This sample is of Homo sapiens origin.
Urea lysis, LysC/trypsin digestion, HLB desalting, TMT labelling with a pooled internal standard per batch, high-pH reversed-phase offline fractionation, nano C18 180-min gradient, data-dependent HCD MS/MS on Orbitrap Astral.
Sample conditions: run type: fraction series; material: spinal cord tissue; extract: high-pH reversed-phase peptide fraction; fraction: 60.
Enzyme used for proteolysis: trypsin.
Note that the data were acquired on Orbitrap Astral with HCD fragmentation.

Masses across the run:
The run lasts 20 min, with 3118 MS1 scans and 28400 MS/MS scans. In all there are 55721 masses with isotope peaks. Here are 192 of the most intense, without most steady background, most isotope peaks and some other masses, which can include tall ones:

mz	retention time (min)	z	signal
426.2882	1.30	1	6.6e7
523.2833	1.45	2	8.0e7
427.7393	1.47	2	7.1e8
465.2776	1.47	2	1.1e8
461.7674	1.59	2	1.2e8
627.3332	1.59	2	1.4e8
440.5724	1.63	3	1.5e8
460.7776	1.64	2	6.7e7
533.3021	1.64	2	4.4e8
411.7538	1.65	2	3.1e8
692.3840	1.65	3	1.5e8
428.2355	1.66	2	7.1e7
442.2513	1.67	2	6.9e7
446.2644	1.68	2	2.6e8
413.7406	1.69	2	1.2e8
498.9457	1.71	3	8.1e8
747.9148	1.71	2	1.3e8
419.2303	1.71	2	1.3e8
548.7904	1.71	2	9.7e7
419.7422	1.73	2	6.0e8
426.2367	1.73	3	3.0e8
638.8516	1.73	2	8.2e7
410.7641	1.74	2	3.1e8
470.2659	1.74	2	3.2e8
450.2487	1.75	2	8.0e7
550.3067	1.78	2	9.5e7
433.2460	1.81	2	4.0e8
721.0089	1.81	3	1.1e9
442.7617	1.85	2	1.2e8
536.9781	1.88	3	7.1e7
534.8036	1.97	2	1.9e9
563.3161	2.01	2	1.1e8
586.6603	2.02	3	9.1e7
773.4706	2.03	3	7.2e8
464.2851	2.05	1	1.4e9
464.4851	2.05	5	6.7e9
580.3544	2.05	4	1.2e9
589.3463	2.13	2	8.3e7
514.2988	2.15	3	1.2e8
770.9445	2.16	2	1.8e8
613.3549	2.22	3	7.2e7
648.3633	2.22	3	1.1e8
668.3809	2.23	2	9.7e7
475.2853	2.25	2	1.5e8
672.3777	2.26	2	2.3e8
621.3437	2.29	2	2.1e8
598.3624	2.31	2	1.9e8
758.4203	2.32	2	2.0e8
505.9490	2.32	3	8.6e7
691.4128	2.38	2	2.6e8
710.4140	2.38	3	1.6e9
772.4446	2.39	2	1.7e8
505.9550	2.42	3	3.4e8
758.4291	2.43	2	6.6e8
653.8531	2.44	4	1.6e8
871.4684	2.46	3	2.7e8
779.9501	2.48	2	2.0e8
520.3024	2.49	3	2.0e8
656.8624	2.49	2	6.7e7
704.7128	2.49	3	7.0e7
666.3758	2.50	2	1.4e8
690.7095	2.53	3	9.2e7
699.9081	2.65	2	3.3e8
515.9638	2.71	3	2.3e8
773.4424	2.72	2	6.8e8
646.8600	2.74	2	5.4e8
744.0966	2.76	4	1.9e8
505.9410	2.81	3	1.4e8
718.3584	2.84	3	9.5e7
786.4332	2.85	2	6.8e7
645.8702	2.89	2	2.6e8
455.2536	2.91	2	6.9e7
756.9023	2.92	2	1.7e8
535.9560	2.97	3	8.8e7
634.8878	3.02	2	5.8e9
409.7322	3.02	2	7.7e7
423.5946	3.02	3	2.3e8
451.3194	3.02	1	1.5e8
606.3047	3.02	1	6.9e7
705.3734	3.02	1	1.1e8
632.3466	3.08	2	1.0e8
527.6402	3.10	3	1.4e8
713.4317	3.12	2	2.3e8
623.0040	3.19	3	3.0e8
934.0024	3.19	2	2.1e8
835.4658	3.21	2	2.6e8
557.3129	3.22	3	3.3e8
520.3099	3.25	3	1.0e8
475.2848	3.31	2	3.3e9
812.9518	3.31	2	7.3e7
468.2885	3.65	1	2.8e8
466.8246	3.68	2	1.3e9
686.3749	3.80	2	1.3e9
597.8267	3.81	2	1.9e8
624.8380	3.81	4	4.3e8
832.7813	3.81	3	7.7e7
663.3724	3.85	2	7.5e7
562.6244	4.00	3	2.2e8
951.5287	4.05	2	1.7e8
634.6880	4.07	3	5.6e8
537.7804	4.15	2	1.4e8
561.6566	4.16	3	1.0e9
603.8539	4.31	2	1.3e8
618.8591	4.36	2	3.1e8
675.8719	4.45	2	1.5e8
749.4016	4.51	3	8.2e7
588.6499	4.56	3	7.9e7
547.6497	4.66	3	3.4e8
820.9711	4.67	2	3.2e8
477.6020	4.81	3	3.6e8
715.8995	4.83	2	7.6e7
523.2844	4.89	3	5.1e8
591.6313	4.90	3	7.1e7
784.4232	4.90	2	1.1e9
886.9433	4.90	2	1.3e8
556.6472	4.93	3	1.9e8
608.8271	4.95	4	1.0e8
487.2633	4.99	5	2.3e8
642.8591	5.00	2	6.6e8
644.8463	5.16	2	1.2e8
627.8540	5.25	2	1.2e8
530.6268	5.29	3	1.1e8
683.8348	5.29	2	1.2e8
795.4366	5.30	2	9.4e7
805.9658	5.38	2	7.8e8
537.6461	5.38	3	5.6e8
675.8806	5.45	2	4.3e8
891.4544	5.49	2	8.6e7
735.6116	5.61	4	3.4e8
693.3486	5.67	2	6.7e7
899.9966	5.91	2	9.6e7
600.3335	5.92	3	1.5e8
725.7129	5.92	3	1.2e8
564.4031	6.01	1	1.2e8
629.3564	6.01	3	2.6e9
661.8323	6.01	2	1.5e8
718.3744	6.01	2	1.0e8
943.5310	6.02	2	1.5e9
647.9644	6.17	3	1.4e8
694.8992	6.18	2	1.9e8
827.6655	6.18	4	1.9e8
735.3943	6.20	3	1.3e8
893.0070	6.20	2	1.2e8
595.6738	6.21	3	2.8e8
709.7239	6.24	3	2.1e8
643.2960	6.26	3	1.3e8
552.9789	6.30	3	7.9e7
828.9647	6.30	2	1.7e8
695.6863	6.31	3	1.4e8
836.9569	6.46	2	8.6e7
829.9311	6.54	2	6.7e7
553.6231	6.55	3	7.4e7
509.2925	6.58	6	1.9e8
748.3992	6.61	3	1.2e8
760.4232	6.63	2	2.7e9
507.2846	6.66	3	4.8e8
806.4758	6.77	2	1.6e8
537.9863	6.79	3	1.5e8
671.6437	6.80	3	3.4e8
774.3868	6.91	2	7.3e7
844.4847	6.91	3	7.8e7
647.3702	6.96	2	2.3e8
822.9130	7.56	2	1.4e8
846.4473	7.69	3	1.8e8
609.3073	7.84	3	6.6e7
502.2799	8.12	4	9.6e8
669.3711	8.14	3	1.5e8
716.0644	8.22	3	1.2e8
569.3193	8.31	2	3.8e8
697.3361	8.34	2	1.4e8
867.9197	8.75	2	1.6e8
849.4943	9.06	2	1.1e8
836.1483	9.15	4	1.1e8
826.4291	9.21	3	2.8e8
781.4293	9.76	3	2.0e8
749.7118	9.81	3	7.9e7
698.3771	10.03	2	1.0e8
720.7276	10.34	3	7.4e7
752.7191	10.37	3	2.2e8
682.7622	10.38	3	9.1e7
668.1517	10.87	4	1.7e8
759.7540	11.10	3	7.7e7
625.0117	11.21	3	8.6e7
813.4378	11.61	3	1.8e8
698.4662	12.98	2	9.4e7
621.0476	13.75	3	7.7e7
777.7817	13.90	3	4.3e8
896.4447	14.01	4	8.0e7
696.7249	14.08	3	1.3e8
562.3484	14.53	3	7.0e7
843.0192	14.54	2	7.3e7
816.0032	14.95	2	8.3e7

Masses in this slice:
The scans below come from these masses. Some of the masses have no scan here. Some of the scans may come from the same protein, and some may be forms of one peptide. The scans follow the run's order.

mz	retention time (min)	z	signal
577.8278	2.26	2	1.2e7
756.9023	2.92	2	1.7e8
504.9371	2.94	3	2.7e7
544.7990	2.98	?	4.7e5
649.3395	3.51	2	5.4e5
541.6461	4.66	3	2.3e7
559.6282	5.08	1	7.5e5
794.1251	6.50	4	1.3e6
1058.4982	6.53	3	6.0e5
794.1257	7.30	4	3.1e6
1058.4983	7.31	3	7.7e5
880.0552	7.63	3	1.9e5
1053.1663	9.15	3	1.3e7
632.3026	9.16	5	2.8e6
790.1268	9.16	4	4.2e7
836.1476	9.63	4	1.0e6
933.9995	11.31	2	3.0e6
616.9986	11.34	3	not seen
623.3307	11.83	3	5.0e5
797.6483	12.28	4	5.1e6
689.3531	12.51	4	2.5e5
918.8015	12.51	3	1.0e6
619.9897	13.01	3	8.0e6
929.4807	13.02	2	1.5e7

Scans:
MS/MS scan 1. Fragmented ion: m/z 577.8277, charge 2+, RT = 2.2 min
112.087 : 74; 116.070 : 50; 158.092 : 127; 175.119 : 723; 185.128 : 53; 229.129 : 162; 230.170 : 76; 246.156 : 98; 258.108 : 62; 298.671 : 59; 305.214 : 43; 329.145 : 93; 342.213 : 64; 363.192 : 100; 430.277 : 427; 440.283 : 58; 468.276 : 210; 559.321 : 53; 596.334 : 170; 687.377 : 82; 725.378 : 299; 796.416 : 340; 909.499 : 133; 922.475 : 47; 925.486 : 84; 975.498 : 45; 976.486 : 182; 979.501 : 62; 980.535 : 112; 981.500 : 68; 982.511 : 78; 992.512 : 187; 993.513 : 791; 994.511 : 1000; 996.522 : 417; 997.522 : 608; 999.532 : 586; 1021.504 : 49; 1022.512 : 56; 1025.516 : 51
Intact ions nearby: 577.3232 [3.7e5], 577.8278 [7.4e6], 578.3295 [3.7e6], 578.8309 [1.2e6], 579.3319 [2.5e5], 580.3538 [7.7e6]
Peaks accounted for: 175.119 y1, 246.156 y2, 430.277 y4, 559.321 y5, 687.377 y6, 468.276 b1, 596.334 b2, 725.378 b3, 796.416 b4, 909.499 b5, 980.535 b6, 158.092 y1-NH3, 229.129 y2-NH3, 342.213 y3-NH3, 440.283 a1, 329.145 int(QEA), 112.087 imm R-NH3, 305.214 tag ion
Sequences that fit:
1) (tmtpro)-YQEALAR [99%]

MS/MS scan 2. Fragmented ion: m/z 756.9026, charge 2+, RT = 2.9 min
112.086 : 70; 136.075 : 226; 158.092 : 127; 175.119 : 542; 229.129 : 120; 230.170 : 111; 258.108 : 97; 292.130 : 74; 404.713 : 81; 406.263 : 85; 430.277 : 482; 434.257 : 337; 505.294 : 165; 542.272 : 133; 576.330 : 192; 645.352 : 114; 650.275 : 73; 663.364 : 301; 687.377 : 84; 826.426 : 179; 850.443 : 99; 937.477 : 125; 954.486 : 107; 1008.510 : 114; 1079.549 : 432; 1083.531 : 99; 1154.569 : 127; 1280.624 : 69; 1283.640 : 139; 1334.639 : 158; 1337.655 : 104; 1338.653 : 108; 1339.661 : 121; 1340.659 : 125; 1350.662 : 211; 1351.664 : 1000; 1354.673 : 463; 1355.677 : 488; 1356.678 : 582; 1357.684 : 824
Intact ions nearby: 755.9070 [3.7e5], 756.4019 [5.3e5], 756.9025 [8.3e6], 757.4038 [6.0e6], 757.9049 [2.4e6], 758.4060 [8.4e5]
Relative to scan 1, this peptide measures about 358.15 Da heavier. The peaks in common include that scan's y1, y4 and y6. Moved by the same mass: scan 1's b1 to 826.426 (b5 here), b2 to 954.486 (b6 here), b3 to 1083.531 (b7 here), b4 to 1154.569 (b8 here).
Peaks accounted for: 175.119 y1, 430.277 y4, 687.377 y6, 850.443 y7, 937.477 y8, 1008.510 y9, 1079.549 y10, 434.257 b1, 505.294 b2, 576.330 b3, 663.364 b4, 826.426 b5, 954.486 b6, 1083.531 b7, 1154.569 b8, 158.092 y1-NH3, 229.129 y2-NH3, 645.352 b4-H2O, 406.263 a1, 258.108 int(QE), 292.130 int(YQ), 112.086 imm R-NH3, 136.075 imm Y
Sequences that fit:
1) (tmtpro)-EAASYQEALAR [99%]

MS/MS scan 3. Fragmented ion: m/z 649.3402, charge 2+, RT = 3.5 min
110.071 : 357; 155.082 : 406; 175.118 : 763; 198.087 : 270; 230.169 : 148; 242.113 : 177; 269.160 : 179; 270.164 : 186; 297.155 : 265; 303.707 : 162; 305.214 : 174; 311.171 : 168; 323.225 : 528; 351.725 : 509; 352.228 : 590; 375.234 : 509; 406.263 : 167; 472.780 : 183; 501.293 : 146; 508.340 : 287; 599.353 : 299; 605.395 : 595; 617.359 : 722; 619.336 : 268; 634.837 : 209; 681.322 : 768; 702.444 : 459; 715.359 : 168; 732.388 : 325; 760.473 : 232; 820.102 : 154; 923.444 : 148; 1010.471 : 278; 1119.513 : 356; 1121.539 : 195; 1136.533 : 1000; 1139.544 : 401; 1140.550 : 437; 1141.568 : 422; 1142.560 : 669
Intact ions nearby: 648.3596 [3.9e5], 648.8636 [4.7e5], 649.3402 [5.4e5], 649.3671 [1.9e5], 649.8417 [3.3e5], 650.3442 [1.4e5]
Peaks accounted for: 175.118 y1, 375.234 y3, 617.359 y5, 732.388 y6, 406.263 b1, 681.322 b3, 923.444 b5, 1010.471 b6, 599.353 y5-H2O, 715.359 y6-NH3, 305.214 tag ion
Sequences that fit:
1) (tmtpro)-TC(cam)DLESLR [99%]

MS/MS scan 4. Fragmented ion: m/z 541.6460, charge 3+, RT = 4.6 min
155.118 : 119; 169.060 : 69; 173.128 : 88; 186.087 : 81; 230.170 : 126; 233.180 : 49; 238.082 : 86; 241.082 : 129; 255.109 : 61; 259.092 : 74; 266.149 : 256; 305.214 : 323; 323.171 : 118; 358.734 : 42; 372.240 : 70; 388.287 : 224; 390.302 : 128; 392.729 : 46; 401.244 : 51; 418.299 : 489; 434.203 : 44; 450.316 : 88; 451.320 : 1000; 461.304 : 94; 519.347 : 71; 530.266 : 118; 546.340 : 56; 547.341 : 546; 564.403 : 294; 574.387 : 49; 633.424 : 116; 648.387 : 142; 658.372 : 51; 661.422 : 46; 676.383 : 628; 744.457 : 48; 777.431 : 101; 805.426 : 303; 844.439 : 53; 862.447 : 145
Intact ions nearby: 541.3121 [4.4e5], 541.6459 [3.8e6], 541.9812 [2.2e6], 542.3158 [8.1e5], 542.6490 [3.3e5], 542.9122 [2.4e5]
Peaks accounted for: 451.320 y1, 564.403 y2, 633.424 y3, 418.299 b1, 547.341 b2, 676.383 b3, 805.426 b4, 862.447 b5, 744.457 y4-NH3, 372.240 y4-H2O^2+, 401.244 y5-NH3^2+, 658.372 b3-H2O, 844.439 b5-H2O, 390.302 a1, 519.347 a2, 648.387 a3, 777.431 a4, 186.087 int(GQ), 241.082 int(EE-H2O), 255.109 int(GQS(-h2o)), 259.092 int(EE), 305.214 tag ion
Sequences that fit:
1) (tmtpro)-LEEEGQS(-h2o)LK(tmtpro) [90%]

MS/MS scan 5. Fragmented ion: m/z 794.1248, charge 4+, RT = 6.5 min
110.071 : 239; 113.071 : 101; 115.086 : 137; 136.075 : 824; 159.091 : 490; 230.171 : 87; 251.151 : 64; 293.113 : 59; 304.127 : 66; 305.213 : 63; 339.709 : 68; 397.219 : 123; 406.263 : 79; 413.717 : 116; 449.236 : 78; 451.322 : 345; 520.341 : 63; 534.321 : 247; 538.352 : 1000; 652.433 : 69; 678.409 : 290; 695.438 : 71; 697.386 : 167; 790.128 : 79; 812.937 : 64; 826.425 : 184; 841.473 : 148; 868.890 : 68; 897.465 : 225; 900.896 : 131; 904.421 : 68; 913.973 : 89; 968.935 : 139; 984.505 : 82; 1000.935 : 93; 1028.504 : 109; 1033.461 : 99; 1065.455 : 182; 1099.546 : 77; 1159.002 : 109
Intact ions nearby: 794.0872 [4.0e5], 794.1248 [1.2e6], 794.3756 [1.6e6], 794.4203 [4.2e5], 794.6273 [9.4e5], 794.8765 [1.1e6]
Peaks accounted for: 451.322 y1, 538.352 y2, 695.438 y3, 406.263 b1, 534.321 b2, 697.386 b3, 826.425 b4, 897.465 b5, 1028.504 b6, 1099.546 b7, 900.896 b13^2+, 1000.935 b15^2+, 1065.455 b16^2+, 520.341 y2-H2O, 678.409 y3-NH3, 339.709 y3-NH3^2+, 841.473 y4-NH3, 293.113 int(YE), 110.071 imm H, 136.075 imm Y, 159.091 imm W, 305.213 tag ion
Sequences that fit:
1) (tmtpro)-TQYEAMASSNM(ox)HEAEEWYR(cit)SK(tmtpro) [90%]

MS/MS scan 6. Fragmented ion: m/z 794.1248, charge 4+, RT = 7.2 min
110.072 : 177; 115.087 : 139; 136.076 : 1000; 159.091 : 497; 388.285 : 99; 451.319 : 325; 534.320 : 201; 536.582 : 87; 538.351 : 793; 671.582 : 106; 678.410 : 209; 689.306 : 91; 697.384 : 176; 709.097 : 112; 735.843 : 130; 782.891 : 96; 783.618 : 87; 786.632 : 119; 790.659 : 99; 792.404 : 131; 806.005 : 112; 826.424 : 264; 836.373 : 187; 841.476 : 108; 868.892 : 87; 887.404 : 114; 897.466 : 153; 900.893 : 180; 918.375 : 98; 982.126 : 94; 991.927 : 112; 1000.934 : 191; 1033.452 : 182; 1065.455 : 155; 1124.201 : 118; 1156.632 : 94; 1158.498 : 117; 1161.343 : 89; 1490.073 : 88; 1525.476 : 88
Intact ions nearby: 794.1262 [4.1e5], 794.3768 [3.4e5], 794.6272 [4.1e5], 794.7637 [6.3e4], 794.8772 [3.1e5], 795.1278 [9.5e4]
Peaks accounted for: 451.319 y1, 538.351 y2, 534.320 b2, 697.384 b3, 826.424 b4, 897.466 b5, 836.373 b12^2+, 900.893 b13^2+, 1000.934 b15^2+, 1065.455 b16^2+, 1158.498 b17^2+, 991.927 b15-H2O^2+, 110.072 imm H, 136.076 imm Y, 159.091 imm W
Sequences that fit:
1) (tmtpro)-TQYEAM(ox)ASSNMHEAEEWYRSK(tmtpro) with an M+1 precursor [45%]
2) (tmtpro)-TQYEAMASSNM(ox)HEAEEWYRSK(tmtpro) with an M+1 precursor [40%]
Too few site-determining ions to place the modification firmly.

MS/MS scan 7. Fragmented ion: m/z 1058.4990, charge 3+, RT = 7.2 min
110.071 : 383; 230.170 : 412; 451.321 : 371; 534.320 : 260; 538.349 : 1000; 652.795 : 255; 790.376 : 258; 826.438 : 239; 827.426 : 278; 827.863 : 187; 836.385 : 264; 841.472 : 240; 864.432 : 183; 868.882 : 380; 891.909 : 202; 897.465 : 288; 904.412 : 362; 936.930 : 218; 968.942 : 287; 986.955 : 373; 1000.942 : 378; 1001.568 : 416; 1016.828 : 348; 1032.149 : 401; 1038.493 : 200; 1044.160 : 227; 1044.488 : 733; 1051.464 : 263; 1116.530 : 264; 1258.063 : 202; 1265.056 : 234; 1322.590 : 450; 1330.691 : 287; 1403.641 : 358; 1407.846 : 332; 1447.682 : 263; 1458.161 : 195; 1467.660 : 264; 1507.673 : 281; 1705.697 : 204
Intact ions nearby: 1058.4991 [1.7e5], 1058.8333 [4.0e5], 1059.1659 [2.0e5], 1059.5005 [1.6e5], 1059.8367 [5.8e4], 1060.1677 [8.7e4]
Peaks accounted for: 451.321 y1, 538.349 y2, 534.320 b2, 826.438 b4, 897.465 b5, 1044.488 b6, 1403.641 b10, 836.385 b12^2+, 1000.942 b15^2+, 827.863 b12-NH3^2+, 110.071 imm H
Sequences that fit:
1) (tmtpro)-TQYEAM(ox)ASSNMHEAEEWYRSK(tmtpro) with an M+1 precursor [65%]
2) (tmtpro)-TQYEAM(ox)ASSN(deam)MHEAEEWYRSK(tmtpro) [10%]
A deamidated peptide is hard to tell from a heavier isotope of the unmodified one.

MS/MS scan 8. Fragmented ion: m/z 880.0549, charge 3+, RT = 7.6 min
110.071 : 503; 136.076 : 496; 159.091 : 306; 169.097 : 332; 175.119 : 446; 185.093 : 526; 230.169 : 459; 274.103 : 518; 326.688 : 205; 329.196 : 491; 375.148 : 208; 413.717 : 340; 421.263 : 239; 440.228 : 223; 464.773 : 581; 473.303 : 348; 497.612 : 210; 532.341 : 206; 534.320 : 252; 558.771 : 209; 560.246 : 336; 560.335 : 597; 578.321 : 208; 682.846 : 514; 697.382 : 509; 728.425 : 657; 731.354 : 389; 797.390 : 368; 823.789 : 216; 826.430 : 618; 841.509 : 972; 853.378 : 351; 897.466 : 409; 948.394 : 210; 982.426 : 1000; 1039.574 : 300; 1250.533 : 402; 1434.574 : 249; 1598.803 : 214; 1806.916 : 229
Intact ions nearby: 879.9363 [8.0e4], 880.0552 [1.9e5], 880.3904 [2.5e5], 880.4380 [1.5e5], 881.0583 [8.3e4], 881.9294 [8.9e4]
Peaks accounted for: 175.119 y1, 853.378 y6, 982.426 y7, 560.246 y8^2+, 1250.533 y9, 534.320 b2, 697.382 b3, 826.430 b4, 897.466 b5, 1434.574 y11-H2O, 110.071 imm H, 136.076 imm Y, 159.091 imm W
Sequences that fit:
1) (tmtpro)-TQYEAMASSN(deam)MHEAEEWYR [40%]

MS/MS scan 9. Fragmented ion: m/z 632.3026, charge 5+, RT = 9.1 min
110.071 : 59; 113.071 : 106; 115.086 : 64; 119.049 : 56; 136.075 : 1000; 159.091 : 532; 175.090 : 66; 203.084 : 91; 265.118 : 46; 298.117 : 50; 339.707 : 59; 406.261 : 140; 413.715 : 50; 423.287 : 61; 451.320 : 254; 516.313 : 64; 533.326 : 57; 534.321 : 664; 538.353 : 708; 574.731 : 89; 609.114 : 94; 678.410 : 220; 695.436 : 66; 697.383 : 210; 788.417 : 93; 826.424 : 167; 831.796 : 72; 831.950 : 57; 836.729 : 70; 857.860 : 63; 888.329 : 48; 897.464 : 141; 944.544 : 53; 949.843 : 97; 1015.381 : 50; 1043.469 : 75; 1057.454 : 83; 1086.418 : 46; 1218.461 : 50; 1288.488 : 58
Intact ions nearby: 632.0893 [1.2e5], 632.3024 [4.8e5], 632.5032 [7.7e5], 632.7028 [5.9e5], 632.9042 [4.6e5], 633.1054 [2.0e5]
Against scan 5, this peptide measures about 15.99 Da lighter. The peaks in common include that scan's b1, b2, b3, b4, b5, y1 and y2.
Peaks accounted for: 451.320 y1, 538.353 y2, 406.261 b1, 534.321 b2, 697.383 b3, 826.424 b4, 897.464 b5, 516.313 b2-H2O, 175.090 int(AM-CO), 203.084 int(AM), 110.071 imm H, 136.075 imm Y, 159.091 imm W
Sequences that fit:
1) (tmtpro)-TQYEAMASSN(deam)MHEAEEWYRSK(tmtpro) [85%]

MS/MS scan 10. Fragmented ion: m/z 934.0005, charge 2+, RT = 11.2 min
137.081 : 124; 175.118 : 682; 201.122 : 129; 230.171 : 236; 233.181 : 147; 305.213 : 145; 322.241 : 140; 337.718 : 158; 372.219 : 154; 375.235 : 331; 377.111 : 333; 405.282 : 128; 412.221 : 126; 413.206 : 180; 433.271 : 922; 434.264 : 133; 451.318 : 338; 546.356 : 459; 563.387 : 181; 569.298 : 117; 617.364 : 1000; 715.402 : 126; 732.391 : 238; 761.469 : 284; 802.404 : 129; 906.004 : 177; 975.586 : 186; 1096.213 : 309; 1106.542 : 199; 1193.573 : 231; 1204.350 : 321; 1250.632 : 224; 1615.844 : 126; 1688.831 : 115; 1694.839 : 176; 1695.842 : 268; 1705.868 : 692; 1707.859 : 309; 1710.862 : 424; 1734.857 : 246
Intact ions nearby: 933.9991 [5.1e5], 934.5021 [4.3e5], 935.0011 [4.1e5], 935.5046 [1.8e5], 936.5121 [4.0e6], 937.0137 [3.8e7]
Compared with scan 3, the neutral mass is about 569.32 Da heavier. Shared peaks include scan 3's y1, y3, y5 and y6. Shifted by that mass: scan 3's b1 to 975.586 (b6 here), b3 to 1250.632 (b8 here).
Peaks accounted for: 175.118 y1, 375.235 y3, 617.364 y5, 732.391 y6, 1106.542 y9, 1193.573 y10, 433.271 b1, 546.356 b2, 975.586 b6, 1250.632 b8, 405.282 a1, 201.122 int(SL), 377.111 int(TC(cam)D), 305.213 tag ion
Sequences that fit:
1) (tmtpro)-QLQSLTC(cam)DLESLR [99%]

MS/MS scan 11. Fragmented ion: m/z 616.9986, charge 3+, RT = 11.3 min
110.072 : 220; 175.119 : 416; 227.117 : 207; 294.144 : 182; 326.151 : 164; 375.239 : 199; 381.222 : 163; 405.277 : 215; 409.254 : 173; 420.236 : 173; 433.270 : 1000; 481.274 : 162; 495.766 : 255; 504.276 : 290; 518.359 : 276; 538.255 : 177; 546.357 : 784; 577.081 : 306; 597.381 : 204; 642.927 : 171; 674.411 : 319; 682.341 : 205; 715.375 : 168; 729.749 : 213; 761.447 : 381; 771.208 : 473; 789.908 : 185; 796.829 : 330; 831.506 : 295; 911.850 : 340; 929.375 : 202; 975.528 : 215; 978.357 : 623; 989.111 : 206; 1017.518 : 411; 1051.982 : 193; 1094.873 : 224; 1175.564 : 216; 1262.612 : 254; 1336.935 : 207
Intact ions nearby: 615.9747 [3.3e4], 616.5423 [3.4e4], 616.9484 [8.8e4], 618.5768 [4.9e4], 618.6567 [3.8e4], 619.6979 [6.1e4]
Against scan 10, this peptide measures about 18.01 Da lighter. Recurring here: that scan's b1, b2, y1 and y3. Moved by the same mass: that scan's y10 to 1175.564.
Peaks accounted for: 175.119 y1, 375.239 y3, 504.276 y4, 1175.564 y10, 433.270 b1, 546.357 b2, 674.411 b3, 761.447 b4, 715.375 y6-NH3, 405.277 a1, 518.359 a2
Sequences that fit:
1) (tmtpro)-QLQSLT(-h2o)C(cam)DLESLR [55%]
2) (tmtpro)-QLQSLTC(cam)D(-h2o)LESLR [30%]
Too few site-determining ions to place the modification firmly.

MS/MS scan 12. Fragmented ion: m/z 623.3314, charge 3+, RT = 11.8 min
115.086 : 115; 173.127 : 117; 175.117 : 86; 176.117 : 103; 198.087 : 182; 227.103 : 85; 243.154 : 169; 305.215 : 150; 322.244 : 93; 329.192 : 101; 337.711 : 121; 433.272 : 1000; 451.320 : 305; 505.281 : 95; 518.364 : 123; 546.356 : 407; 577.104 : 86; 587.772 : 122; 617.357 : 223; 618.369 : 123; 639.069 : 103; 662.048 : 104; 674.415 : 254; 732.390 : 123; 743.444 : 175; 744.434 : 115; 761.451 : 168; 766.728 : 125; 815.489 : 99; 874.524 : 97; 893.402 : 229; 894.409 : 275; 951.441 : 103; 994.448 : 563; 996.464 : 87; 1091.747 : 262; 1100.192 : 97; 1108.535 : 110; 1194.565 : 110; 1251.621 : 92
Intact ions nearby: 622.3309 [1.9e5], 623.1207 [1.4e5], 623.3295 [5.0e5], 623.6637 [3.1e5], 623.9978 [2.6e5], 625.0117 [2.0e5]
Peaks accounted for: none made
Sequences that fit: no reliable match

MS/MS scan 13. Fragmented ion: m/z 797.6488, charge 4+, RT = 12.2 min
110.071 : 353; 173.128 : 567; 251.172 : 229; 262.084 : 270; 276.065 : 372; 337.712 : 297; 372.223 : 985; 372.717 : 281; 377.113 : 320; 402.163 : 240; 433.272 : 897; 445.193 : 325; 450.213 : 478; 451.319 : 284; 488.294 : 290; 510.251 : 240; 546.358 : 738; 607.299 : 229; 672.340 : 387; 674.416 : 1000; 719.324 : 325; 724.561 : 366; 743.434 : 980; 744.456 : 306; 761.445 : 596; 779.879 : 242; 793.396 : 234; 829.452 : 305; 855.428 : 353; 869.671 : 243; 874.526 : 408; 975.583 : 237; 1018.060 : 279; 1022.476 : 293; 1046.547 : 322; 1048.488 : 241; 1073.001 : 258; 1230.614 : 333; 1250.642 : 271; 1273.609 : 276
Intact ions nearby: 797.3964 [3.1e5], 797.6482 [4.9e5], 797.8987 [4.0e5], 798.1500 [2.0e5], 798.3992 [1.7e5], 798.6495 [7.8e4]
Peaks accounted for: 607.299 y4, 433.272 b1, 546.358 b2, 674.416 b3, 761.445 b4, 874.526 b5, 975.583 b6, 1250.642 b8, 672.340 y5-CH4SO, 719.324 y5-NH3, 1048.488 y8-NH3, 1273.609 y11-CH4SO, 743.434 b4-H2O, 377.113 int(TC(cam)D), 402.163 int(GTNE), 445.193 int(DLES)
Sequences that fit:
1) (tmtpro)-QLQSLTC(cam)DLESLRGTNESLERQ(deam)M(ox)R with an M+2 precursor [75%]
2) (tmtpro)-QLQSLTC(cam)DLESLRGTN(deam)ESLERQM(ox)R with an M+2 precursor [10%]

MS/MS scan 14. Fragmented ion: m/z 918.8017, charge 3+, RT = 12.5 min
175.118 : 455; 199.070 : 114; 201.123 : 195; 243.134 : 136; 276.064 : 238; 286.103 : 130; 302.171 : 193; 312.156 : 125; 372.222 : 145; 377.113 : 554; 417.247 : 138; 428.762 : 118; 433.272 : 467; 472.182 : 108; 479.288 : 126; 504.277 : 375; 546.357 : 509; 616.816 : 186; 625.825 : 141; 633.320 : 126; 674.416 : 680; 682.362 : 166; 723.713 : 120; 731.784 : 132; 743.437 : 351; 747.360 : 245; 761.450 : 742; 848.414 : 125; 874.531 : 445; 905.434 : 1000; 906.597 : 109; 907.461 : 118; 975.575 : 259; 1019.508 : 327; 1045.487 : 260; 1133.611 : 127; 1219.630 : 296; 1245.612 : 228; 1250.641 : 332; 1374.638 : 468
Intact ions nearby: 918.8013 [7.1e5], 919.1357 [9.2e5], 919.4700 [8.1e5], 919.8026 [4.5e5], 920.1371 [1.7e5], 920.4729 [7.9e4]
Against scan 10, this peptide measures about 887.40 Da heavier. Shared peaks include scan 10's b1, b2, b6, b8 and y1.
Peaks accounted for: 175.118 y1, 417.247 y3, 504.277 y4, 633.320 y5, 433.272 b1, 546.357 b2, 674.416 b3, 761.450 b4, 874.531 b5, 975.575 b6, 1250.641 b8, 1045.487 y9-NH3, 1245.612 y11-NH3, 1374.638 y12-NH3, 743.437 b4-H2O, 201.123 int(SL), 243.134 int(LE), 276.064 int(C(cam)D), 302.171 int(SLT), 377.113 int(TC(cam)D)
Sequences that fit:
1) (tmtpro)-QLQSLTC(cam)DLESLRGTN(deam)ESLER [75%]
2) (tmtpro)-QLQSLTC(cam)DLESLRGTNESLER with an M+1 precursor [15%]
A deamidated peptide is hard to tell from a heavier isotope of the unmodified one.

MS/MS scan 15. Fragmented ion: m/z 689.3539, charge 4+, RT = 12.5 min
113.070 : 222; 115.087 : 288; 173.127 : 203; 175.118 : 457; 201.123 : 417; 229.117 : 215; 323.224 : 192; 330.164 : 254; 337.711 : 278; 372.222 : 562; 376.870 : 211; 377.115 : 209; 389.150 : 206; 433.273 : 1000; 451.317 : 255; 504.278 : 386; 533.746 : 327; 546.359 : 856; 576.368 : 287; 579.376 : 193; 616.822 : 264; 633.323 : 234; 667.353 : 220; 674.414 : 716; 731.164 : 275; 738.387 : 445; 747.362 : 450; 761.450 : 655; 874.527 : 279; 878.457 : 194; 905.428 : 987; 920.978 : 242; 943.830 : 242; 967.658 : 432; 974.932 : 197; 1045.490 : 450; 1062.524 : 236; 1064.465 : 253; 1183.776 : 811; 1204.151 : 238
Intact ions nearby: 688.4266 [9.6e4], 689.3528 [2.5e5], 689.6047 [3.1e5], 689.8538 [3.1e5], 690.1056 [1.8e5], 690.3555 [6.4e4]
Relative to scan 10, this peptide measures about 887.40 Da heavier. The peaks in common include scan 10's b1, b2 and y1.
Peaks accounted for: 175.118 y1, 504.278 y4, 633.323 y5, 747.362 y6, 905.428 y8, 1062.524 y9, 433.273 b1, 546.359 b2, 674.414 b3, 761.450 b4, 874.527 b5, 1045.490 y9-NH3, 173.127 int(SL-CO), 201.123 int(SL), 229.117 int(DL), 330.164 int(LES), 377.115 int(TC(cam)D), 389.150 int(C(cam)DL)
Sequences that fit:
1) (tmtpro)-QLQSLTC(cam)DLESLR(cit)GTNESLER [90%]

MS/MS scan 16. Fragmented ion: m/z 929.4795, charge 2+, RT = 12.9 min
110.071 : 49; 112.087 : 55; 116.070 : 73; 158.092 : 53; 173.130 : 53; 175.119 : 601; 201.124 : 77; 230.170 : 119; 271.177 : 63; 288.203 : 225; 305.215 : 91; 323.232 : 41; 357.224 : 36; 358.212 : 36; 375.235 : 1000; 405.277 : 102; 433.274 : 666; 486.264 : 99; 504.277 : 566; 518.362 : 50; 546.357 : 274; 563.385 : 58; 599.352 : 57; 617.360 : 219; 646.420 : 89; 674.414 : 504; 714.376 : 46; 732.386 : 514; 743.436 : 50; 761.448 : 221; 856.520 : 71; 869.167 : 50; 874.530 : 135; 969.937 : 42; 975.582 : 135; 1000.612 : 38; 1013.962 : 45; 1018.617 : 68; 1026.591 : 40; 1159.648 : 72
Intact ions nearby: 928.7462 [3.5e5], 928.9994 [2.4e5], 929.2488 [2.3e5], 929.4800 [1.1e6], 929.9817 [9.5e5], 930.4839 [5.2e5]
Compared with scan 10, this peptide measures about 9.04 Da lighter. Shared peaks include scan 10's b1, b2, b6, y1, y3, y5 and y6.
Peaks accounted for: 175.119 y1, 288.203 y2, 375.235 y3, 504.277 y4, 617.360 y5, 732.386 y6, 433.274 b1, 546.357 b2, 674.414 b3, 761.448 b4, 874.530 b5, 975.582 b6, 158.092 y1-NH3, 271.177 y2-NH3, 357.224 y3-H2O, 358.212 y3-NH3, 486.264 y4-H2O, 599.352 y5-H2O, 714.376 y6-H2O, 743.436 b4-H2O, 856.520 b5-H2O, 405.277 a1, 518.362 a2, 646.420 a3, 173.130 int(SL-CO), 201.124 int(SL), 112.087 imm R-NH3, 305.215 tag ion
Sequences that fit:
1) (tmtpro)-QLQSLTC(triox)DLESLR [90%]

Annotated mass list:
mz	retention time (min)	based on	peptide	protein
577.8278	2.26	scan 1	(tmtpro)-YQEALAR	GFAP
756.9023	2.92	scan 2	(tmtpro)-EAASYQEALAR	GFAP
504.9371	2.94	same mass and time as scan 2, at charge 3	(tmtpro)-EAASYQEALAR	GFAP
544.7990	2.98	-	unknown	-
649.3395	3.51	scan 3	(tmtpro)-TC(cam)DLESLR	GFAP
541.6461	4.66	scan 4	(tmtpro)-LEEEGQS(-h2o)LK(tmtpro)	GFAP
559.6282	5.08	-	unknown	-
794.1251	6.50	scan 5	(tmtpro)-TQYEAMASSNM(ox)HEAEEWYR(cit)SK(tmtpro)	GFAP
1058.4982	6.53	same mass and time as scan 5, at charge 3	(tmtpro)-TQYEAMASSNM(ox)HEAEEWYR(cit)SK(tmtpro)	GFAP
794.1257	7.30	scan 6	(tmtpro)-TQYEAM(ox)ASSNMHEAEEWYRSK(tmtpro) with an M+1 precursor (site uncertain)	GFAP
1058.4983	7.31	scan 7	(tmtpro)-TQYEAM(ox)ASSNMHEAEEWYRSK(tmtpro) with an M+1 precursor (uncertain)	GFAP, if the peptide is right
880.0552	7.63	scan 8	(tmtpro)-TQYEAMASSN(deam)MHEAEEWYR (only a guess)	GFAP, if the peptide is right
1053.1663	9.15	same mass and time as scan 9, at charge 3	(tmtpro)-TQYEAMASSN(deam)MHEAEEWYRSK(tmtpro)	GFAP
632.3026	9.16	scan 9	(tmtpro)-TQYEAMASSN(deam)MHEAEEWYRSK(tmtpro)	GFAP
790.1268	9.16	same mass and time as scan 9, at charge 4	(tmtpro)-TQYEAMASSN(deam)MHEAEEWYRSK(tmtpro)	GFAP
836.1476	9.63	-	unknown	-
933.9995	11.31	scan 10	(tmtpro)-QLQSLTC(cam)DLESLR	GFAP
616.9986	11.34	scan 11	(tmtpro)-QLQSLT(-h2o)C(cam)DLESLR (site uncertain)	GFAP
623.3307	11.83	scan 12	unknown	-
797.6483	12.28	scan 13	(tmtpro)-QLQSLTC(cam)DLESLRGTNESLERQ(deam)M(ox)R with an M+2 precursor (uncertain)	GFAP
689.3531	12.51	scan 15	(tmtpro)-QLQSLTC(cam)DLESLR(cit)GTNESLER	GFAP
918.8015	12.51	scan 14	(tmtpro)-QLQSLTC(cam)DLESLRGTN(deam)ESLER (uncertain)	GFAP
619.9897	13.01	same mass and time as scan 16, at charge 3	(tmtpro)-QLQSLTC(triox)DLESLR	GFAP
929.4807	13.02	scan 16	(tmtpro)-QLQSLTC(triox)DLESLR	GFAP

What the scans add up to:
- Scans 1, 2, 3, 4, 5, 6, 9, 10, 11, 13, 14, 15 and 16: 8 peptides of Glial fibrillary acidic protein (GFAP, P14136). These scans cover residues 240-260, 288-311 and 320-339 of its 432 residues. Scans 7 and 8 may belong here too.